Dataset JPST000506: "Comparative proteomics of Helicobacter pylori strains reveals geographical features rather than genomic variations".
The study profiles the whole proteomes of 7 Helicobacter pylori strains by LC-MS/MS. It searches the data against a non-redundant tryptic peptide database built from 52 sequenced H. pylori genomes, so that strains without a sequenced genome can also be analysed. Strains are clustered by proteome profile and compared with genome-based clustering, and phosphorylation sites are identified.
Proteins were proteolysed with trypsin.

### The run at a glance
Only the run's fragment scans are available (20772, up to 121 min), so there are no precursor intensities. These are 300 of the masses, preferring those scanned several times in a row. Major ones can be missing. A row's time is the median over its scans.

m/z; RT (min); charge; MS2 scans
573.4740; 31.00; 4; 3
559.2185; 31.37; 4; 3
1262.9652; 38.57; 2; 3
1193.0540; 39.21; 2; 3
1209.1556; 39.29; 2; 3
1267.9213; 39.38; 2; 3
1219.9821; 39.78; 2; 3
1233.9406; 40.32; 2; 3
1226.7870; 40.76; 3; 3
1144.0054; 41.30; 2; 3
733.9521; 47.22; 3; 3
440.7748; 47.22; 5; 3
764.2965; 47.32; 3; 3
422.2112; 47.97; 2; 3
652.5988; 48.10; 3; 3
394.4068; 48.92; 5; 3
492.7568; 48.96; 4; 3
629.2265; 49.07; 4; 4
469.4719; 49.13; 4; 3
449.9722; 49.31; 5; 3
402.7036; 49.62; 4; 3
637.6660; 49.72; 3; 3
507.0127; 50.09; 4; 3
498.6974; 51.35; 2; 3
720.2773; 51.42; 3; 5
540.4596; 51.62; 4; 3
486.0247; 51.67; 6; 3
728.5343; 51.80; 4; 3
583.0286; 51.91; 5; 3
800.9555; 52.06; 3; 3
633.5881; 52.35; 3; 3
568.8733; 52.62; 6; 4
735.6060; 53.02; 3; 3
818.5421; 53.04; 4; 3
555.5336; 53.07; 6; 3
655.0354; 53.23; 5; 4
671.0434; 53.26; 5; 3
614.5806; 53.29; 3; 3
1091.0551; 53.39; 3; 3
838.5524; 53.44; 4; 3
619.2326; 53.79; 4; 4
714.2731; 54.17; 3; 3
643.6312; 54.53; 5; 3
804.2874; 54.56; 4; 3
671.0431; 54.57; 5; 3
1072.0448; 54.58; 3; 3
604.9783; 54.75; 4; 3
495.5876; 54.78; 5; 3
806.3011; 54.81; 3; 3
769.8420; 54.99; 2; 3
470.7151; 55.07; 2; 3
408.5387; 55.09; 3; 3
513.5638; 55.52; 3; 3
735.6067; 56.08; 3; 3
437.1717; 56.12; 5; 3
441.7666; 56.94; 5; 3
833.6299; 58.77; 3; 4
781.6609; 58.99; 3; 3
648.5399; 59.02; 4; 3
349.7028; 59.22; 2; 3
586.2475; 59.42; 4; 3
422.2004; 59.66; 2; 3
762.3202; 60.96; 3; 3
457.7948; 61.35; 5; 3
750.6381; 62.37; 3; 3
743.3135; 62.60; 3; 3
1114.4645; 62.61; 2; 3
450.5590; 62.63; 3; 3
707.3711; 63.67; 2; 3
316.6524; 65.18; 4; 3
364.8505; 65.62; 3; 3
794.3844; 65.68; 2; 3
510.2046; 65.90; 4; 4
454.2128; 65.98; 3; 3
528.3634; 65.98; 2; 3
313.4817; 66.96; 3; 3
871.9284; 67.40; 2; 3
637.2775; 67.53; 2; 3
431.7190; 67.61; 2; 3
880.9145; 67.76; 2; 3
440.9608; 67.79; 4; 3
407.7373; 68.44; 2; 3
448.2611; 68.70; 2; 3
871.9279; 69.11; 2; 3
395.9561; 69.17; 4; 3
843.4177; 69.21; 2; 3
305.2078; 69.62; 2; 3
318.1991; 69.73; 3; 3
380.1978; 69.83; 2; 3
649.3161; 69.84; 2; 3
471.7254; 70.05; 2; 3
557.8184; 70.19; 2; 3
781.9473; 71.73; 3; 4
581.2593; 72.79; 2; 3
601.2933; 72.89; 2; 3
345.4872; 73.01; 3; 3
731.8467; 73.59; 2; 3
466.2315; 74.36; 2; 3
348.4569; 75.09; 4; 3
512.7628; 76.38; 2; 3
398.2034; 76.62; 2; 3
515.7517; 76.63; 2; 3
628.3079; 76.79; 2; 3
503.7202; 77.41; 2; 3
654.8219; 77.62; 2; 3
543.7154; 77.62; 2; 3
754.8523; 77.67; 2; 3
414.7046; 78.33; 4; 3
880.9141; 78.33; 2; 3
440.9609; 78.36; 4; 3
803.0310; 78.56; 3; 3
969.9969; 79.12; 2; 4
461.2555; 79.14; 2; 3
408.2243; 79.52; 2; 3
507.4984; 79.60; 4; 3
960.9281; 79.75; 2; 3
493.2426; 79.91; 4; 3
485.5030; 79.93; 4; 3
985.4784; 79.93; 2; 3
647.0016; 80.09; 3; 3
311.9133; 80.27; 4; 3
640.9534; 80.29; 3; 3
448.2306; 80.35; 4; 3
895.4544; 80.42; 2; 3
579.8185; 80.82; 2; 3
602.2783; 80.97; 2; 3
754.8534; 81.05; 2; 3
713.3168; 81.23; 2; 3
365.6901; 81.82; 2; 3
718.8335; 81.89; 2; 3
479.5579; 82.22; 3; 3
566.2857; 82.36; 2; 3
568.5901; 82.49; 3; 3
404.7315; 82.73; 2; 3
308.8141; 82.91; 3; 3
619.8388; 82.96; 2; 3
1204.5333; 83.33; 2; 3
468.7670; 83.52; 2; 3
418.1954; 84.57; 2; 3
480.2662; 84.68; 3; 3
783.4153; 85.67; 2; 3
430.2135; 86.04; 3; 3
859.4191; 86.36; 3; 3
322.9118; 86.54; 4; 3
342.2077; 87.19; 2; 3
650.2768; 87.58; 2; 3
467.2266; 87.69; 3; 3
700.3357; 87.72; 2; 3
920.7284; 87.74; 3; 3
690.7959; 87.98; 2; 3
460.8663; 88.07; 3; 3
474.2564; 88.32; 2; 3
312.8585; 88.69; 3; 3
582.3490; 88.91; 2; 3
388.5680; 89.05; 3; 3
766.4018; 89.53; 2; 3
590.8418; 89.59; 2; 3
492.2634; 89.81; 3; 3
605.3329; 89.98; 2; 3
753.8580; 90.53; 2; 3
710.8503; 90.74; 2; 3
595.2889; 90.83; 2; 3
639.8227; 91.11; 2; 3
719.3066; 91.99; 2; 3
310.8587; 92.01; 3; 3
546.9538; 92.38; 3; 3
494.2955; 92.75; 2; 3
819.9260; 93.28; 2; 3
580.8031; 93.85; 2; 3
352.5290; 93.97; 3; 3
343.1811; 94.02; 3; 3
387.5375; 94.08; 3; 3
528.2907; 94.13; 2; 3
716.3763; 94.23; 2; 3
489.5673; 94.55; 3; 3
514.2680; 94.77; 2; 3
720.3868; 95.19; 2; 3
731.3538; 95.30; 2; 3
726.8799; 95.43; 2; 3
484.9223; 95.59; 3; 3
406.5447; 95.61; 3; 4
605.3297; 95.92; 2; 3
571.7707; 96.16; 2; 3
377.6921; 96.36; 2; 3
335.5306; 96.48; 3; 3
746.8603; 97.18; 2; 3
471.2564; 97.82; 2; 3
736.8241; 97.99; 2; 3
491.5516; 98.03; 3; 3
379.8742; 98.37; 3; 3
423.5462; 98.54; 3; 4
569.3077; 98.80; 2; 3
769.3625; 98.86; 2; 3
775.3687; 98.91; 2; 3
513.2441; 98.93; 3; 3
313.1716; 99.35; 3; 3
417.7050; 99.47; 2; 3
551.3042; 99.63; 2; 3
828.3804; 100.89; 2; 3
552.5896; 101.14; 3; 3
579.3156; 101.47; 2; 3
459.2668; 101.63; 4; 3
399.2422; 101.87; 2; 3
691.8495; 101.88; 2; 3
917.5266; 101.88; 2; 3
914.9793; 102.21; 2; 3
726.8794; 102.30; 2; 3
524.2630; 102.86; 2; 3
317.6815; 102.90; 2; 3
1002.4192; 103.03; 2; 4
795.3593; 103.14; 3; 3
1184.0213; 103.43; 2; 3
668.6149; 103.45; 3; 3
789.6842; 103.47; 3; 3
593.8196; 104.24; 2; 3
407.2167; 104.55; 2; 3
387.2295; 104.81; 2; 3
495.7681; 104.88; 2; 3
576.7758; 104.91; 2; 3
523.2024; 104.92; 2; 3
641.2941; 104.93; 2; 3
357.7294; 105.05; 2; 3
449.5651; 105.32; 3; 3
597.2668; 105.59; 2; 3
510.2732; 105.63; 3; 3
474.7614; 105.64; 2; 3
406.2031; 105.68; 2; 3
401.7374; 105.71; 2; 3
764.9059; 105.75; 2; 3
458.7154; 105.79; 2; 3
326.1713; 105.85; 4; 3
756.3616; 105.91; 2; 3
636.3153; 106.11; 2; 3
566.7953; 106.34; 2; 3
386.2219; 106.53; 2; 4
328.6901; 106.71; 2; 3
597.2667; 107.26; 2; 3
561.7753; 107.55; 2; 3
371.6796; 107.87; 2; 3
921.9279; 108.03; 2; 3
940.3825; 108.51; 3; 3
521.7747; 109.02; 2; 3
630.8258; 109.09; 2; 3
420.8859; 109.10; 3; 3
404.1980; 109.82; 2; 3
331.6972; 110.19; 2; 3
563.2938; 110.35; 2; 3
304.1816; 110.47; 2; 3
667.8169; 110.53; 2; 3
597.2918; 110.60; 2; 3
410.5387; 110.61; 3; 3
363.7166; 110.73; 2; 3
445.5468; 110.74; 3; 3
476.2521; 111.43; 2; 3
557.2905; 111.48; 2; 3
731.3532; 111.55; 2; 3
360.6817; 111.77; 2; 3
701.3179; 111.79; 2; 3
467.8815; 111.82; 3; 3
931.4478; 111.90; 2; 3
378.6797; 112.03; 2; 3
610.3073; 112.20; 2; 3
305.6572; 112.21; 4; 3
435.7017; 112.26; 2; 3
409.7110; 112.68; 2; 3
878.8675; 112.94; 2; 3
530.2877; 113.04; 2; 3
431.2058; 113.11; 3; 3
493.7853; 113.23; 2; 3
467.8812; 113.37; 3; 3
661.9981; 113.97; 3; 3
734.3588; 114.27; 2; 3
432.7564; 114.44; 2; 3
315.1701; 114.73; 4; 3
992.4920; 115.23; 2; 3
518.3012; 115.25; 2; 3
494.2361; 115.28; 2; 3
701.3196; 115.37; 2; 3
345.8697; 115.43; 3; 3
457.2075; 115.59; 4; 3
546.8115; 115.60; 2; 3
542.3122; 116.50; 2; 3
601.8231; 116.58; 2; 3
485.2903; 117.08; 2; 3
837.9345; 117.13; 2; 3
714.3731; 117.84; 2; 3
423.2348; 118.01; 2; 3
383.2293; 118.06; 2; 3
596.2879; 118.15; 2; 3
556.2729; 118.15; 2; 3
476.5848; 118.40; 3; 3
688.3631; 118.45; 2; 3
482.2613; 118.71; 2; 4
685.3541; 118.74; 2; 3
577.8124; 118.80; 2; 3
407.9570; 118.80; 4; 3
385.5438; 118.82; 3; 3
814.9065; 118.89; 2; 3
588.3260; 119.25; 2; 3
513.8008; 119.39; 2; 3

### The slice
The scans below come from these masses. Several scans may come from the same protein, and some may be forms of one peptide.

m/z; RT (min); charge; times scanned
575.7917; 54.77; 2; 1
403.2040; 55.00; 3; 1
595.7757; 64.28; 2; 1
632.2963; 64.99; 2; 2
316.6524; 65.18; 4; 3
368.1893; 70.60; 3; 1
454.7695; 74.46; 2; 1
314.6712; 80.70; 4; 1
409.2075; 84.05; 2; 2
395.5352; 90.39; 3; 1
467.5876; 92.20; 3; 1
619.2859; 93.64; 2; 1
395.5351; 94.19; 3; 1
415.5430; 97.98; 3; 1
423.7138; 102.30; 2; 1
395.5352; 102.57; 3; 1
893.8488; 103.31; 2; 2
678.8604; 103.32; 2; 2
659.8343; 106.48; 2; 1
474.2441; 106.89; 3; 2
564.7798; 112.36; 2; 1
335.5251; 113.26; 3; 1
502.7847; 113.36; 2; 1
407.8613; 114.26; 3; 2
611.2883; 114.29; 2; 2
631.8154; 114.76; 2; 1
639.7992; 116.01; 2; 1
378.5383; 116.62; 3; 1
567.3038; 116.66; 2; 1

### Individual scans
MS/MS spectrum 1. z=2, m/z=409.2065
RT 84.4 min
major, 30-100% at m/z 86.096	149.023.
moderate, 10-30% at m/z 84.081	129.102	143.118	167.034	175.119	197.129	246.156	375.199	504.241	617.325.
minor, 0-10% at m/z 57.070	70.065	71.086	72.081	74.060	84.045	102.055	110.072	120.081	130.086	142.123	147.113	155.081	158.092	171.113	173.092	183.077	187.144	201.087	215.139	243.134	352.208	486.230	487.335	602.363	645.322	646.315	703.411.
Peak labels:
ion	m/z
y1	175.12
y2	246.16
y3	375.20
y4	504.24
y5	617.33
b2	201.09
y1-NH3	158.09
y4-H2O	486.23
b2-H2O	183.08
a1	102.06
a2	173.09
int. LE-CO	215.14
int. LE	243.13
imm E-H2O	84.05
imm L/I	86.10
Best match: EALEEAR
Confidence: 0.98
Protein: DNA topoisomerase 1 (topA, P55991)

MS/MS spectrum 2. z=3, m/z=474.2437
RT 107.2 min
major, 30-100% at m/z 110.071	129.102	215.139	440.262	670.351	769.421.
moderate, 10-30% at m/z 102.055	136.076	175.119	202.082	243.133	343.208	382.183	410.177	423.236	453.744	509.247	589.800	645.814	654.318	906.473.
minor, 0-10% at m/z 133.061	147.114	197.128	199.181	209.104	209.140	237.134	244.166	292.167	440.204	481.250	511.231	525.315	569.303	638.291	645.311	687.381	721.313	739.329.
Peak labels:
ion	m/z
y1	175.12
y3	343.21
y4	440.26
y5	569.30
y6	670.35
y7	769.42
y8	906.47
y8++	453.74
y11++	589.80
y12++	654.32
b2	243.13
y4-NH3	423.24
y12-H2O++	645.31
y12-NH3++	645.81
a2	215.14
int. SN	202.08
int. AH	209.10
int. HV-CO	209.14
int. HV	237.13
int. SNAH	410.18
imm E	102.06
imm H	110.07
Best match: LESNAHVTEPPAR
Confidence: 0.99
Protein: DNA topoisomerase 1 (topA, P55991)

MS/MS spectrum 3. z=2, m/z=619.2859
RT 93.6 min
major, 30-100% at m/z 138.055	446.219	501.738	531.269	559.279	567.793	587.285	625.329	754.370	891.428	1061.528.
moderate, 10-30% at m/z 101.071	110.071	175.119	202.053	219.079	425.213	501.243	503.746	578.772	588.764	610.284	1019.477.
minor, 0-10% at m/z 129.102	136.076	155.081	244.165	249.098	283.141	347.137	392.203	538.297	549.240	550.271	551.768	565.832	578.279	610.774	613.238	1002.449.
Peak labels:
ion	m/z
y1	175.12
y3	425.21
y4	538.30
y5	625.33
y6	754.37
y7	891.43
y7++	446.22
b2	219.08
b3	347.14
b5	613.24
y8-H2O++	501.24
y8-NH3++	501.74
b2-CH4SO	155.08
b3-CH4SO	283.14
b5-CH4SO	549.24
p-CH4SO++	587.29
p-H2O++	610.28
p-NH3++	610.77
imm Q	101.07
imm H	110.07
imm Y	136.08
Best match: AM(+15.99)QHESLYSR
Confidence: 0.99
Protein: Urease accessory protein UreF (ureF, A0A4Y4XJA0)

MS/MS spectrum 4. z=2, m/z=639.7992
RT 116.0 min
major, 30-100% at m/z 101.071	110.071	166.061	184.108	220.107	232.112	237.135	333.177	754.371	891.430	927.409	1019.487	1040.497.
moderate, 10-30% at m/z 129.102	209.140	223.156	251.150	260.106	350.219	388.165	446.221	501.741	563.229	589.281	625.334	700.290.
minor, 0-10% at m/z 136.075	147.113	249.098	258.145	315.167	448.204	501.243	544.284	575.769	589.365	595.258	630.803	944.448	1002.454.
Relative to scan 3, this peptide measures about 41.03 Da heavier. Recurring here: that scan's y5, y6, y7 and y7++. Moved by the same mass: scan 3's b2 to 260.11, b3 to 388.17.
Peak labels:
ion	m/z
y5	625.33
y6	754.37
y7	891.43
y7++	446.22
y8	1019.49
y9++	575.77
b2	260.11
b3	388.17
y8-NH3	1002.45
y8-H2O++	501.24
y8-NH3++	501.74
a1	101.07
a2	232.11
p-H2O++	630.80
imm H	110.07
imm Y	136.08
Best match: (+57.02)-AMQHESLYSR
Confidence: 0.80
Protein: Urease accessory protein UreF (ureF, A0A4Y4XJA0), if the peptide is right

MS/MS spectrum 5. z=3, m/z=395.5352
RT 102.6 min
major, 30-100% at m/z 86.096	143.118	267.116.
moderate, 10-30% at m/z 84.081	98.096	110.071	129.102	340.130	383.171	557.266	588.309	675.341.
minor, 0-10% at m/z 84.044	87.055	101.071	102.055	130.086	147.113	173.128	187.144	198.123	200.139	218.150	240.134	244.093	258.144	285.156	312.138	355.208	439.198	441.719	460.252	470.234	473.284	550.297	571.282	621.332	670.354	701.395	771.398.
Peak labels:
ion	m/z
y1	147.11
y2	218.15
y3	355.21
y4	470.23
y5	557.27
y6	670.35
y7	771.40
b2	285.16
y1-H2O	129.10
y1-NH3	130.09
y2-H2O	200.14
y8-H2O++	441.72
a1	143.12
int. NE	244.09
imm E-H2O	84.04
imm K-NH3	84.08
imm L/I	86.10
imm N	87.06
imm E	102.06
imm H	110.07
Best match: (+57.02)-LNETLSDHAK
Confidence: 0.70
Protein: NAD(P)H-dependent oxidoreductase (F7218_07480, A0A5M8VN75), if the peptide is right

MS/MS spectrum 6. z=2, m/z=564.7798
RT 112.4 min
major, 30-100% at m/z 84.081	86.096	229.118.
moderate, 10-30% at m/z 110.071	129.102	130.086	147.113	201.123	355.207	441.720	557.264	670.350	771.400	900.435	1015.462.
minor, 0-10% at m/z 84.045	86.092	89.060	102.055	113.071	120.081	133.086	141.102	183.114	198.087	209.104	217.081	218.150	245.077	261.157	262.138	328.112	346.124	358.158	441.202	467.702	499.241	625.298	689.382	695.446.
Peak labels:
ion	m/z
y1	147.11
y2	218.15
y3	355.21
y5	557.26
y6	670.35
y7	771.40
y8	900.44
y9	1015.46
b2	229.12
b3	358.16
y1-H2O	129.10
y1-NH3	130.09
y8-H2O++	441.72
y9-H2O++	499.24
b4-H2O	441.20
a2	201.12
int. HA	209.10
int. N(+0.98)E-CO	217.08
int. N(+0.98)E	245.08
int. N(+0.98)ET-H2O	328.11
int. N(+0.98)ET	346.12
imm E-H2O	84.05
imm K-NH3	84.08
imm L/I	86.10
imm E	102.06
imm H	110.07
Best match: LN(+0.98)ETLSDHAK
Confidence: 0.99
Protein: NAD(P)H-dependent oxidoreductase (F7218_07480, A0A5M8VN75)

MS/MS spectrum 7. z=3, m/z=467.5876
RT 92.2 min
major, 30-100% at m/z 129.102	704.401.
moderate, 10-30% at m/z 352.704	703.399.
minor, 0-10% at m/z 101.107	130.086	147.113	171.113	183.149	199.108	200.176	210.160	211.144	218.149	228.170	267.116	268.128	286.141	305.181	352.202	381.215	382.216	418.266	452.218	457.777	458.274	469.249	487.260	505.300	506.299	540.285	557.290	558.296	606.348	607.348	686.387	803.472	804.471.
Peak labels: nothing assigned
Best match: no reliable match

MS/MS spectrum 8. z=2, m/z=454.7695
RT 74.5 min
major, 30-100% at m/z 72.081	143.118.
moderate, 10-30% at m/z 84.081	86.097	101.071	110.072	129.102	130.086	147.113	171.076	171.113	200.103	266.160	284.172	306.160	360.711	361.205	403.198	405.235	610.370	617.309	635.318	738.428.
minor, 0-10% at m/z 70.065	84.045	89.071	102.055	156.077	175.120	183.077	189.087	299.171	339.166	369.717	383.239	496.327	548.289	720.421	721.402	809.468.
Peak labels:
ion	m/z
y1	147.11
y2	284.17
y3	383.24
y4	496.33
y5	610.37
y6	738.43
y6++	369.72
y7	809.47
y7++	405.24
b2	171.11
b3	299.17
y1-H2O	129.10
y1-NH3	130.09
y2-H2O	266.16
y6-NH3	721.40
y6-NH3++	361.21
a2	143.12
int. AQ	200.10
imm V	72.08
imm Q-NH3	84.05
imm K-NH3	84.08
imm L/I	86.10
imm Q	101.07
imm H	110.07
Best match: VAQNIVHK
Confidence: 0.99
Protein: Tumor necrosis factor alpha-inducing protein (F7218_05740, A0A7K1P0X1)

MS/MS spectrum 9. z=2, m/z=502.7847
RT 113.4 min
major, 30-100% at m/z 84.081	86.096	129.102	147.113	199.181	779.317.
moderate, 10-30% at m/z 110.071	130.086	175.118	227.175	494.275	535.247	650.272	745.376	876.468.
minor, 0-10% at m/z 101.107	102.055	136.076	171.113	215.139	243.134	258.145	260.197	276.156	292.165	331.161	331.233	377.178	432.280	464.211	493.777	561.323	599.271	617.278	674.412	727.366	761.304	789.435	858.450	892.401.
Peak labels:
ion	m/z
y1	147.11
y2	260.20
y3	331.23
y4	432.28
y5	561.32
y6	674.41
y7	789.44
y8	876.47
b3	331.16
b7	745.38
b8	858.45
y1-H2O	129.10
y1-NH3	130.09
b7-H2O	727.37
a1	101.11
p-H2O++	493.78
p-NH3++	494.28
imm K-NH3	84.08
imm L/I	86.10
imm E	102.06
Best match: KSDLETAIK
Confidence: 0.99
Protein: Peptide chain release factor 1 (prfA, P55998)

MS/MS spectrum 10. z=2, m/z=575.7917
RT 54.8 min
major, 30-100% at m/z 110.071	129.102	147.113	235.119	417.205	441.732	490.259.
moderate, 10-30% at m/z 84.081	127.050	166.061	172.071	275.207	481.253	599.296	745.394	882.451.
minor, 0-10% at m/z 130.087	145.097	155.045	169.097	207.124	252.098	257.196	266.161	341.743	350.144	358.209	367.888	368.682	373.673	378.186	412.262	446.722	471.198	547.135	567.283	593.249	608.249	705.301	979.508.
Peak labels:
ion	m/z
y1	147.11
y2	275.21
y3	412.26
y6	745.39
y7	882.45
y7++	441.73
y8	979.51
y8++	490.26
b2	172.07
y1-H2O	129.10
y1-NH3	130.09
y2-H2O	257.20
y8-H2O++	481.25
b2-NH3	155.05
b3-NH3	252.10
p-NH3++	567.28
int. PH-CO	207.12
int. PH	235.12
int. HK	266.16
int. PHD	350.14
int. HDFA	471.20
imm K-NH3	84.08
imm H	110.07
Best match: GNPHDFAHKK
Confidence: 0.99
Protein: Pyridoxamine 5'-phosphate oxidase (HPATCC43504_01425, A0AAD1DFF4)

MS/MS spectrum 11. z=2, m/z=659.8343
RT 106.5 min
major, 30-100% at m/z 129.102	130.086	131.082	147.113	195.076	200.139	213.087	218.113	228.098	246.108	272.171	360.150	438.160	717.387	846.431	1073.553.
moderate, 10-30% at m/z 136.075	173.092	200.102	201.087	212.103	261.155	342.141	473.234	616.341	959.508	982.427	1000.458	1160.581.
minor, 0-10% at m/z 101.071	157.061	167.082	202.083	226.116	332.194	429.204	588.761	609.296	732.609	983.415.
Peak labels:
ion	m/z
y1	147.11
y5	616.34
y6	717.39
y7	846.43
y8	959.51
y9	1073.55
y10	1160.58
b2	246.11
b3	360.15
b4	473.23
y1-H2O	129.10
y1-NH3	130.09
b2-H2O	228.10
b3-H2O	342.14
a1	131.08
a2	218.11
int. SN	202.08
imm Q	101.07
Best match: (+57.02)-TSNIETNNQIK
Confidence: 0.80
Protein: Protein of uncharacterized function (DUF874) (NCTC13338_00331, A0A377IQD7), if the peptide is right

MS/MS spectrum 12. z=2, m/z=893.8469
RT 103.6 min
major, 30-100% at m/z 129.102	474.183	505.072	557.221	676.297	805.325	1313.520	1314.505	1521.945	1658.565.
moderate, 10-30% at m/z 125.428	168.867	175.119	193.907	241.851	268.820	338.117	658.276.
Peak labels:
ion	m/z
y1	175.12
y5	676.30
y6	805.33
y10	1313.52
y13	1658.57
b4	474.18
y5-H2O	658.28
Best match: KDDDSEEYEENEER
Confidence: 0.90
Protein: a variant or close relative of RNA polymerase sigma factor RpoD (rpoD, P55993)

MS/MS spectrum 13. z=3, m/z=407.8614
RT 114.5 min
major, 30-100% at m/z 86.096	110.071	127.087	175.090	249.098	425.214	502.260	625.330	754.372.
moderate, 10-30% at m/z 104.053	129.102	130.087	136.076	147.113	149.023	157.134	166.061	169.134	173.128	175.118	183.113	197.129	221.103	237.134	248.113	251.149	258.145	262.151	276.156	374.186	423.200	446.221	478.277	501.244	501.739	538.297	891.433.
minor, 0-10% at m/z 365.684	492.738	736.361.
Compared with scan 3, the neutral mass is about 15.99 Da lighter. Shared peaks include scan 3's y1, y3, y4, y5, y6, y7 and y7++.
Peak labels:
ion	m/z
y1	175.12
y2	262.15
y3	425.21
y4	538.30
y5	625.33
y6	754.37
y7	891.43
y7++	446.22
y6-H2O	736.36
y8-H2O++	501.24
y8-NH3++	501.74
a2	175.09
imm L/I	86.10
imm M	104.05
imm H	110.07
imm Y	136.08
Best match: AMQHESLYSR
Confidence: 0.99
Protein: Urease accessory protein UreF (ureF, A0A4Y4XJA0)

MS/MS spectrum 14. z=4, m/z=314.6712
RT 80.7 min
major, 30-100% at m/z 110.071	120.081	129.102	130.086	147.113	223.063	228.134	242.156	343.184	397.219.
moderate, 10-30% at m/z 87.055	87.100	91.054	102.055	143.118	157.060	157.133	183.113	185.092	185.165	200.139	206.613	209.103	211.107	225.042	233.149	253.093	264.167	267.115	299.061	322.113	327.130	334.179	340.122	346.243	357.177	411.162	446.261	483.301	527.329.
Peak labels:
ion	m/z
y1	147.11
y3	346.24
y4	483.30
y4++	242.16
y6++	343.18
b2	228.13
b3	357.18
y1-H2O	129.10
y1-NH3	130.09
y6-H2O++	334.18
b2-NH3	211.11
a2	200.14
int. SDH-H2O	322.11
int. SDH	340.12
int. SDHA	411.16
imm N	87.06
imm E	102.06
imm H	110.07
Best match: LNETLSDHAKK
Confidence: 0.99
Protein: NAD(P)H-dependent oxidoreductase (F7218_07480, A0A5M8VN75)

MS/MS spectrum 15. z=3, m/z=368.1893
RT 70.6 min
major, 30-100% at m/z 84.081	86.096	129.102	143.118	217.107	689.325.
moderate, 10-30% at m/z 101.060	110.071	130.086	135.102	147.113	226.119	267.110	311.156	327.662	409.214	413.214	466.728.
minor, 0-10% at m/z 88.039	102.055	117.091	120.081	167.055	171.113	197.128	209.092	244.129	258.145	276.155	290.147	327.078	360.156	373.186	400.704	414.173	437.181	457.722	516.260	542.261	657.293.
Peak labels:
ion	m/z
y1	147.11
y2	276.16
y3	413.21
y4	542.26
y5	689.33
y6++	409.21
y7++	466.73
y8++	516.26
b2	171.11
y1-H2O	129.10
y1-NH3	130.09
y6-NH3++	400.70
y7-H2O++	457.72
a2	143.12
a3	258.15
int. FEH	414.17
imm K-NH3	84.08
imm D	88.04
imm E	102.06
imm H	110.07
imm F	120.08
Best match: AVDKFEHEK
Confidence: 0.99
Protein: RNA polymerase sigma factor RpoD (rpoD, P55993)

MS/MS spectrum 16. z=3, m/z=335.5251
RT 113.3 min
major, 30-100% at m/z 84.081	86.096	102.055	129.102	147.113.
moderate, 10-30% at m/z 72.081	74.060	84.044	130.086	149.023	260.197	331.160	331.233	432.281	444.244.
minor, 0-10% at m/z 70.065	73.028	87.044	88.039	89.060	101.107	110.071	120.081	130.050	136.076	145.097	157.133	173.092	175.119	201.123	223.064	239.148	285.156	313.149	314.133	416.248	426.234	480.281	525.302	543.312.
The same neutral mass as scan 9, in a different charge state and at about the same time. Recurring here: scan 9's b3, y1, y2, y3 and y4.
Peak labels:
ion	m/z
y1	147.11
y1++	74.06
y2	260.20
y3	331.23
y4	432.28
b3	331.16
b4	444.24
y1-H2O	129.10
y1-NH3	130.09
y5-H2O	543.31
b3-H2O	313.15
b3-NH3	314.13
b4-H2O	426.23
a1	101.11
a4	416.25
int. TA-CO	145.10
int. TA	173.09
imm E-H2O	84.04
imm K-NH3	84.08
imm L/I	86.10
imm D	88.04
imm E	102.06
Best match: KSDLETAIK
Confidence: 0.99
Protein: Peptide chain release factor 1 (prfA, P55998)

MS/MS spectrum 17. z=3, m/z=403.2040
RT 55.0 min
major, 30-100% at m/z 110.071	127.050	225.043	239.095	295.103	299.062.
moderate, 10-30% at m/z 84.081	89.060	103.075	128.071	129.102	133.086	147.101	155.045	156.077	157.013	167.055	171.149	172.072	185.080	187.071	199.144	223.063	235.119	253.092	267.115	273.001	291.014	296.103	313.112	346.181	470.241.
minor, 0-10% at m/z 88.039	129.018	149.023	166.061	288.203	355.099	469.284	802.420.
Peak labels:
ion	m/z
y3	469.28
y6	802.42
y7++	470.24
y8+++	346.18
b2	172.07
y1-H2O	129.10
b2-NH3	155.05
imm K-NH3	84.08
imm D	88.04
imm H	110.07
Best match: GNPHDFAH(+57.02)KK
Confidence: 0.30
Alternatives: GNPHDFAHK(+57.02)K (0.10)
The site of the modification is ambiguous.
Protein: Pyridoxamine 5'-phosphate oxidase (HPATCC43504_01425, A0AAD1DFF4), if the peptide is right

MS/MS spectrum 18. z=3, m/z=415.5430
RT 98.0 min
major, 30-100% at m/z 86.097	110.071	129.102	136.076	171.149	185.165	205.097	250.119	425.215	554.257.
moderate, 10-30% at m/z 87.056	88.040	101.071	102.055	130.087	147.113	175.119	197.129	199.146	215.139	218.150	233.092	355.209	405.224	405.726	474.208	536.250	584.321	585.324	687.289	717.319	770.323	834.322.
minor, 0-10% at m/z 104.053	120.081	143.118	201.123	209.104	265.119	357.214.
Peak labels:
ion	m/z
y1	147.11
y5	687.29
y6	834.32
y7++	474.21
b2	199.15
y1-H2O	129.10
y1-NH3	130.09
y6-CH4SO	770.32
a2	171.15
imm L/I	86.10
imm N	87.06
imm E	102.06
imm M	104.05
imm H	110.07
Best match: VVVIM(+15.99)EHC(+57.02)NK
Confidence: 0.99
Protein: Succinyl-CoA:3-ketoacid coenzyme A transferase subunit B (F7218_07415, A0A7K1P2N7)

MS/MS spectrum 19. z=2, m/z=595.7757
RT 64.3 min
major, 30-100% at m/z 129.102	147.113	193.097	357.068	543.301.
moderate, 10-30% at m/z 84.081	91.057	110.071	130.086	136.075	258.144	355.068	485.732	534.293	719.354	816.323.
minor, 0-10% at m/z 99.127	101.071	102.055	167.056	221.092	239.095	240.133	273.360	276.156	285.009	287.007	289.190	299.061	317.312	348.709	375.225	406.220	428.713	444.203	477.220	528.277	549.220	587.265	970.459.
Peak labels:
ion	m/z
y1	147.11
y2	276.16
y3	375.23
y6	719.35
y7++	428.71
y8	970.46
y8++	485.73
b2	221.09
b7	816.32
y1-H2O	129.10
y1-NH3	130.09
y2-H2O	258.14
y8-NH3++	477.22
a2	193.10
p-NH3++	587.27
imm K-NH3	84.08
imm Q	101.07
imm E	102.06
imm H	110.07
imm Y	136.08
Best match: GYNHSQEVEK
Confidence: 0.99
Protein: NAD(P)H-dependent oxidoreductase (F7218_07480, A0A5M8VN75)

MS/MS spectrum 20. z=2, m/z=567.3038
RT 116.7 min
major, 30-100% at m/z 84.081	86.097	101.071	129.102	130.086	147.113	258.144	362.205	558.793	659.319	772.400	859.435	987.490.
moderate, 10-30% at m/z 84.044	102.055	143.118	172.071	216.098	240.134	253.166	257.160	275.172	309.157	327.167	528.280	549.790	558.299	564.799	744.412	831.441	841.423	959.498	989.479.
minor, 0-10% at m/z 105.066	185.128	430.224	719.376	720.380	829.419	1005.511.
Peak labels:
ion	m/z
y1	147.11
y2	275.17
y3	362.21
b4	528.28
b5	659.32
b6	772.40
b7	859.44
b7++	430.22
b8	987.49
y1-H2O	129.10
y1-NH3	130.09
y2-H2O	257.16
y2-NH3	258.14
b2-NH3	253.17
b7-H2O	841.42
a6	744.41
a7	831.44
a8	959.50
p-H2O++	558.30
p-NH3++	558.79
int. SQ	216.10
imm E-H2O	84.04
imm K-NH3	84.08
imm L/I	86.10
imm Q	101.07
imm E	102.06
Best match: IREEMLSQK
Confidence: 0.99
Protein: Protein-export membrane protein SecF (secF, A0AAW8XF72)

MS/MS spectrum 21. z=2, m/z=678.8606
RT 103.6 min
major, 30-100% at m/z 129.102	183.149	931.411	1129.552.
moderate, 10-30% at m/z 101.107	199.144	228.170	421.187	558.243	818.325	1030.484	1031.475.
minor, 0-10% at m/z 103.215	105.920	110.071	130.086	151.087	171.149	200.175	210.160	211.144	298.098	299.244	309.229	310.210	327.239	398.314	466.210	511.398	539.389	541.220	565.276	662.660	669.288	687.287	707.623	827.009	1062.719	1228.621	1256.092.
Peak labels:
ion	m/z
y3	421.19
y4	558.24
y5	687.29
y6	818.33
y7	931.41
y7++	466.21
y8	1030.48
y9	1129.55
y9++	565.28
y10	1228.62
b2	228.17
b3	327.24
b5	539.39
y1-H2O	129.10
y1-NH3	130.09
y4-NH3	541.22
b2-H2O	210.16
b2-NH3	211.14
b3-H2O	309.23
b3-NH3	310.21
a1	101.11
a2	200.18
a3	299.24
a5	511.40
int. VV-CO	171.15
int. VV	199.14
int. HC(+57.02)	298.10
imm H	110.07
Best match: KVVVIMEHC(+57.02)NK
Confidence: 0.99
Protein: Succinyl-CoA:3-ketoacid coenzyme A transferase subunit B (F7218_07415, A0A7K1P2N7)

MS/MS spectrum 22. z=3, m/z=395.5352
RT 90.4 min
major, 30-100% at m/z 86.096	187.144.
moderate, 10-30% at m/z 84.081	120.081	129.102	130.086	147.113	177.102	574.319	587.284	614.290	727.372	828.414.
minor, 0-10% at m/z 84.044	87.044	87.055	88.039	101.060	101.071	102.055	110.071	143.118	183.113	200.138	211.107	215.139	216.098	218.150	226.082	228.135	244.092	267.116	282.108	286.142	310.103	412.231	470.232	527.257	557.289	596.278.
Relative to scan 14, the neutral mass is about 71.07 Da lighter. Recurring here: scan 14's b2 and y1. Moved by the same mass: scan 14's y4 to 412.23 (y3 here).
Peak labels:
ion	m/z
y1	147.11
y2	218.15
y3	412.23
y4	527.26
y5	614.29
y6	727.37
y7	828.41
b2	228.14
y1-H2O	129.10
y1-NH3	130.09
y5-H2O	596.28
y8-H2O++	470.23
b2-NH3	211.11
a2	200.14
int. TL-CO	187.14
int. TL	215.14
int. NE-CO	216.10
int. NE-H2O	226.08
int. NE	244.09
imm E-H2O	84.04
imm K-NH3	84.08
imm L/I	86.10
imm N	87.06
imm D	88.04
imm E	102.06
imm H	110.07
Best match: LNETLSDH(+57.02)AK
Confidence: 0.75
Protein: NAD(P)H-dependent oxidoreductase (F7218_07480, A0A5M8VN75), if the peptide is right

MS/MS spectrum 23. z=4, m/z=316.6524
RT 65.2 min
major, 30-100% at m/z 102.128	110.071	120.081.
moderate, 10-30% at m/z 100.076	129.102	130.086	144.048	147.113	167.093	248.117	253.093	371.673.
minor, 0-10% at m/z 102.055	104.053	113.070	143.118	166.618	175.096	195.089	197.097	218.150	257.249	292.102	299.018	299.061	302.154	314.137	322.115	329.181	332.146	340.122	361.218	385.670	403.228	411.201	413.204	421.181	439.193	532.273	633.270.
Peak labels:
ion	m/z
y1	147.11
y2	218.15
y7++	413.20
b2	253.09
b3	340.12
b4	439.19
b6	633.27
b7++	385.67
y1-H2O	129.10
y1-NH3	130.09
y3-H2O	329.18
b3-H2O	322.12
b4-H2O	421.18
a4	411.20
int. HG-CO	167.09
int. HG	195.09
int. HGH	332.15
imm E	102.06
imm H	110.07
imm F	120.08
Best match: HDSVHGHFEAK
Confidence: 0.99
Protein: Glyceraldehyde-3-phosphate dehydrogenase (AM496_01705, A0ABD4B6X4)

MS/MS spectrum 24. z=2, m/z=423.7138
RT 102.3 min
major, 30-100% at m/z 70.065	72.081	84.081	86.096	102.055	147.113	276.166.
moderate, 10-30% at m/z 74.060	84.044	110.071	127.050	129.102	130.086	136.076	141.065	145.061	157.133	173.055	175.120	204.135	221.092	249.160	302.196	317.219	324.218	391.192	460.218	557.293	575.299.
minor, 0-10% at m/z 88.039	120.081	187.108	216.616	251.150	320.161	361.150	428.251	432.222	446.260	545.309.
Peak labels: nothing assigned
Best match: no peptide assigned

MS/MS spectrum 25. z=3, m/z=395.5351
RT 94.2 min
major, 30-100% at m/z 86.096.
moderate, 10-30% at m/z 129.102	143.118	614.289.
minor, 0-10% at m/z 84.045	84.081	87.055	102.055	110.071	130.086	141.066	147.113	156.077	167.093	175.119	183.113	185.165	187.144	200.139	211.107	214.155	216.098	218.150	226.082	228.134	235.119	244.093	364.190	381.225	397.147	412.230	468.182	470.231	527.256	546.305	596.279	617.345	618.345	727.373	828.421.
Relative to scan 14, this peptide measures about 71.07 Da lighter. Shared peaks include scan 14's b2 and y1. Moved by the same mass: that scan's y4 to 412.23 (y3 here).
Peak labels:
ion	m/z
y1	147.11
y2	218.15
y3	412.23
y4	527.26
y5	614.29
y6	727.37
y6++	364.19
y7	828.42
b2	228.13
y1-H2O	129.10
y1-NH3	130.09
y5-H2O	596.28
y8-H2O++	470.23
b2-NH3	211.11
a2	200.14
int. NE-CO	216.10
int. NE-H2O	226.08
int. NE	244.09
int. SDH(+57.02)	397.15
int. SDH(+57.02)A	468.18
imm E-H2O	84.05
imm K-NH3	84.08
imm L/I	86.10
imm N	87.06
imm E	102.06
imm H	110.07
Best match: LNETLSDH(+57.02)AK
Confidence: 0.90
Protein: NAD(P)H-dependent oxidoreductase (F7218_07480, A0A5M8VN75)

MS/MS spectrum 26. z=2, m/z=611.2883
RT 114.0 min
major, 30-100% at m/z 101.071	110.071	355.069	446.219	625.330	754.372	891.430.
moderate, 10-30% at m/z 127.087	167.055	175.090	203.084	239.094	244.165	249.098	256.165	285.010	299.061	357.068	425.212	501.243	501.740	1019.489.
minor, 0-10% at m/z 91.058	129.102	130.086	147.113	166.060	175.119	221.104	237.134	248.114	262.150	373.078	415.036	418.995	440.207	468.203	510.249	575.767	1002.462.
Same neutral mass as scan 13, at another charge and at about the same time. Shared peaks include that scan's y1, y2, y3, y5, y6, y7 and y7++.
Peak labels:
ion	m/z
y1	175.12
y2	262.15
y3	425.21
y5	625.33
y6	754.37
y7	891.43
y7++	446.22
y8	1019.49
y8++	510.25
y9++	575.77
b2	203.08
b4	468.20
y8-NH3	1002.46
y8-H2O++	501.24
y8-NH3++	501.74
a2	175.09
a4	440.21
imm Q	101.07
imm H	110.07
Best match: AMQHESLYSR
Confidence: 0.99
Protein: Urease accessory protein UreF (ureF, A0A4Y4XJA0)

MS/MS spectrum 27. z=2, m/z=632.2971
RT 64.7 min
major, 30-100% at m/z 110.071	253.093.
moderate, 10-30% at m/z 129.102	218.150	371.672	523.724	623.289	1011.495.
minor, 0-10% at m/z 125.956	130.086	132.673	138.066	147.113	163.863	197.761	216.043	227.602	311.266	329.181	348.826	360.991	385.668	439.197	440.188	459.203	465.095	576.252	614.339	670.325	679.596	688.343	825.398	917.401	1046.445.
Same neutral mass as scan 23, at another charge and at about the same time. The peaks in common include that scan's b2, b4, b7++, y1 and y2.
Peak labels:
ion	m/z
y1	147.11
y2	218.15
y6	688.34
y7	825.40
y9	1011.50
b2	253.09
b4	439.20
b5	576.25
b7++	385.67
b8	917.40
b8++	459.20
b9	1046.45
b9++	523.72
y1-H2O	129.10
y1-NH3	130.09
y3-H2O	329.18
y6-H2O	670.33
p-H2O++	623.29
imm H	110.07
Best match: HDSVHGHFEAK
Confidence: 0.99
Protein: Glyceraldehyde-3-phosphate dehydrogenase (AM496_01705, A0ABD4B6X4)

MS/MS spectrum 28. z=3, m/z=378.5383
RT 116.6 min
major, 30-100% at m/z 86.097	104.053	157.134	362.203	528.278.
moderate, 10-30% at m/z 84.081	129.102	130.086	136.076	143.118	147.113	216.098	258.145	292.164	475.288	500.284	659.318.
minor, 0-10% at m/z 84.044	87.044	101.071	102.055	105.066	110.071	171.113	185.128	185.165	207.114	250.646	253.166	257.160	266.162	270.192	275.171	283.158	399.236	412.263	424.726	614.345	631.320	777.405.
Same neutral mass as scan 20, in a different charge state and at about the same time. The peaks in common include that scan's b4, b5, y1, y2 and y3.
Peak labels:
ion	m/z
y1	147.11
y2	275.17
y3	362.20
y4	475.29
b2	270.19
b3	399.24
b4	528.28
b5	659.32
y1-H2O	129.10
y1-NH3	130.09
y2-H2O	257.16
y2-NH3	258.15
b2-NH3	253.17
a4	500.28
a5	631.32
int. SQ	216.10
imm E-H2O	84.04
imm K-NH3	84.08
imm L/I	86.10
imm Q	101.07
imm E	102.06
imm M	104.05
Best match: IREEMLSQK
Confidence: 0.99
Protein: Protein-export membrane protein SecF (secF, A0AAW8XF72)

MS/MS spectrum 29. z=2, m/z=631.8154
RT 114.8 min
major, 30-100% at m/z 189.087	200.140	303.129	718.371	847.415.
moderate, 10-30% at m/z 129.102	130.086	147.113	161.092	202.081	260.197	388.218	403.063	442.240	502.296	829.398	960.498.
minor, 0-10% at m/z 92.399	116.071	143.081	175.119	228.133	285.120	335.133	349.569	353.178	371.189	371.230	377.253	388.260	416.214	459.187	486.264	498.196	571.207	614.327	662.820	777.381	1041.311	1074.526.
Peak labels:
ion	m/z
y1	147.11
y2	260.20
y3	388.26
y4	502.30
y6	718.37
y7	847.42
y8	960.50
y9	1074.53
b2	189.09
b3	303.13
b4	416.21
y1-H2O	129.10
y1-NH3	130.09
y3-NH3	371.23
y7-H2O	829.40
b3-H2O	285.12
a2	161.09
a4	388.22
int. NI-CO	200.14
int. SN	202.08
int. NI	228.13
Best match: TSNIETDNQIK
Confidence: 0.99
Protein: Protein of uncharacterized function (DUF874) (NCTC13338_00331, A0A377IQD7)

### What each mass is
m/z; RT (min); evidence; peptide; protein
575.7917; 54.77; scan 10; GNPHDFAHKK; Pyridoxamine 5'-phosphate oxidase (A0AAD1DFF4)
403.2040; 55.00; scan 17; GNPHDFAH(+57.02)KK (only a guess); Pyridoxamine 5'-phosphate oxidase (A0AAD1DFF4), if the peptide is right
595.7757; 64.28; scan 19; GYNHSQEVEK; NAD(P)H-dependent oxidoreductase (A0A5M8VN75)
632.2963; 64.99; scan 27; HDSVHGHFEAK; Glyceraldehyde-3-phosphate dehydrogenase (A0ABD4B6X4)
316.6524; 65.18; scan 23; HDSVHGHFEAK; Glyceraldehyde-3-phosphate dehydrogenase (A0ABD4B6X4)
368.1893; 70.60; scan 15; AVDKFEHEK; rpoD
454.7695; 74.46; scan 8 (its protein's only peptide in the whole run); VAQNIVHK; Tumor necrosis factor alpha-inducing protein (A0A7K1P0X1) (rests on one peptide)
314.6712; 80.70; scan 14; LNETLSDHAKK; NAD(P)H-dependent oxidoreductase (A0A5M8VN75)
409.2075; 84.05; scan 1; EALEEAR; topA
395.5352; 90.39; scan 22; LNETLSDH(+57.02)AK (uncertain); NAD(P)H-dependent oxidoreductase (A0A5M8VN75), if the peptide is right
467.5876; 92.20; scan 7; unknown; -
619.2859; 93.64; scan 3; AM(+15.99)QHESLYSR; ureF
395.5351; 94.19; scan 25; LNETLSDH(+57.02)AK; NAD(P)H-dependent oxidoreductase (A0A5M8VN75)
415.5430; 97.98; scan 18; VVVIM(+15.99)EHC(+57.02)NK; Succinyl-CoA:3-ketoacid coenzyme A transferase subunit B (A0A7K1P2N7)
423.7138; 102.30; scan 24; unknown; -
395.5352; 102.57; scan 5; (+57.02)-LNETLSDHAK (uncertain); NAD(P)H-dependent oxidoreductase (A0A5M8VN75), if the peptide is right
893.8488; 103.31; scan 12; KDDDSEEYEENEER; a variant or close relative of rpoD
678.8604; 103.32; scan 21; KVVVIMEHC(+57.02)NK; Succinyl-CoA:3-ketoacid coenzyme A transferase subunit B (A0A7K1P2N7)
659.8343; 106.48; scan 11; (+57.02)-TSNIETNNQIK (uncertain); Protein of uncharacterized function (DUF874) (A0A377IQD7), if the peptide is right
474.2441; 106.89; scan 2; LESNAHVTEPPAR; topA
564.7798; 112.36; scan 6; LN(+0.98)ETLSDHAK; NAD(P)H-dependent oxidoreductase (A0A5M8VN75)
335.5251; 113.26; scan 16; KSDLETAIK; prfA
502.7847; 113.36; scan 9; KSDLETAIK; prfA
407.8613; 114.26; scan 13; AMQHESLYSR; ureF
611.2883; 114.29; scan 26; AMQHESLYSR; ureF
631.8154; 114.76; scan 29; TSNIETDNQIK; Protein of uncharacterized function (DUF874) (A0A377IQD7)
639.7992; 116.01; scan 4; (+57.02)-AMQHESLYSR (uncertain); ureF, if the peptide is right
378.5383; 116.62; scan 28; IREEMLSQK; secF
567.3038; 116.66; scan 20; IREEMLSQK; secF

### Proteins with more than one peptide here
- Scans 1 and 2: 2 peptides of DNA topoisomerase 1 (topA, P55991). These scans cover residues 308-314 and 441-453 of its 736 residues.
- Scans 6, 14, 19 and 25: 3 peptides of NAD(P)H-dependent oxidoreductase (F7218_07480, A0A5M8VN75). These scans cover residues 20-30 and 47-56 of its 194 residues. Scans 5 and 22 may belong here too.
- Scans 12 and 15: 2 peptides of RNA polymerase sigma factor RpoD (rpoD, P55993) or of its close relatives.
- Scans 18 and 21: 2 peptides of Succinyl-CoA:3-ketoacid coenzyme A transferase subunit B (F7218_07415, A0A7K1P2N7). These scans cover residues 134-144 of its 207 residues.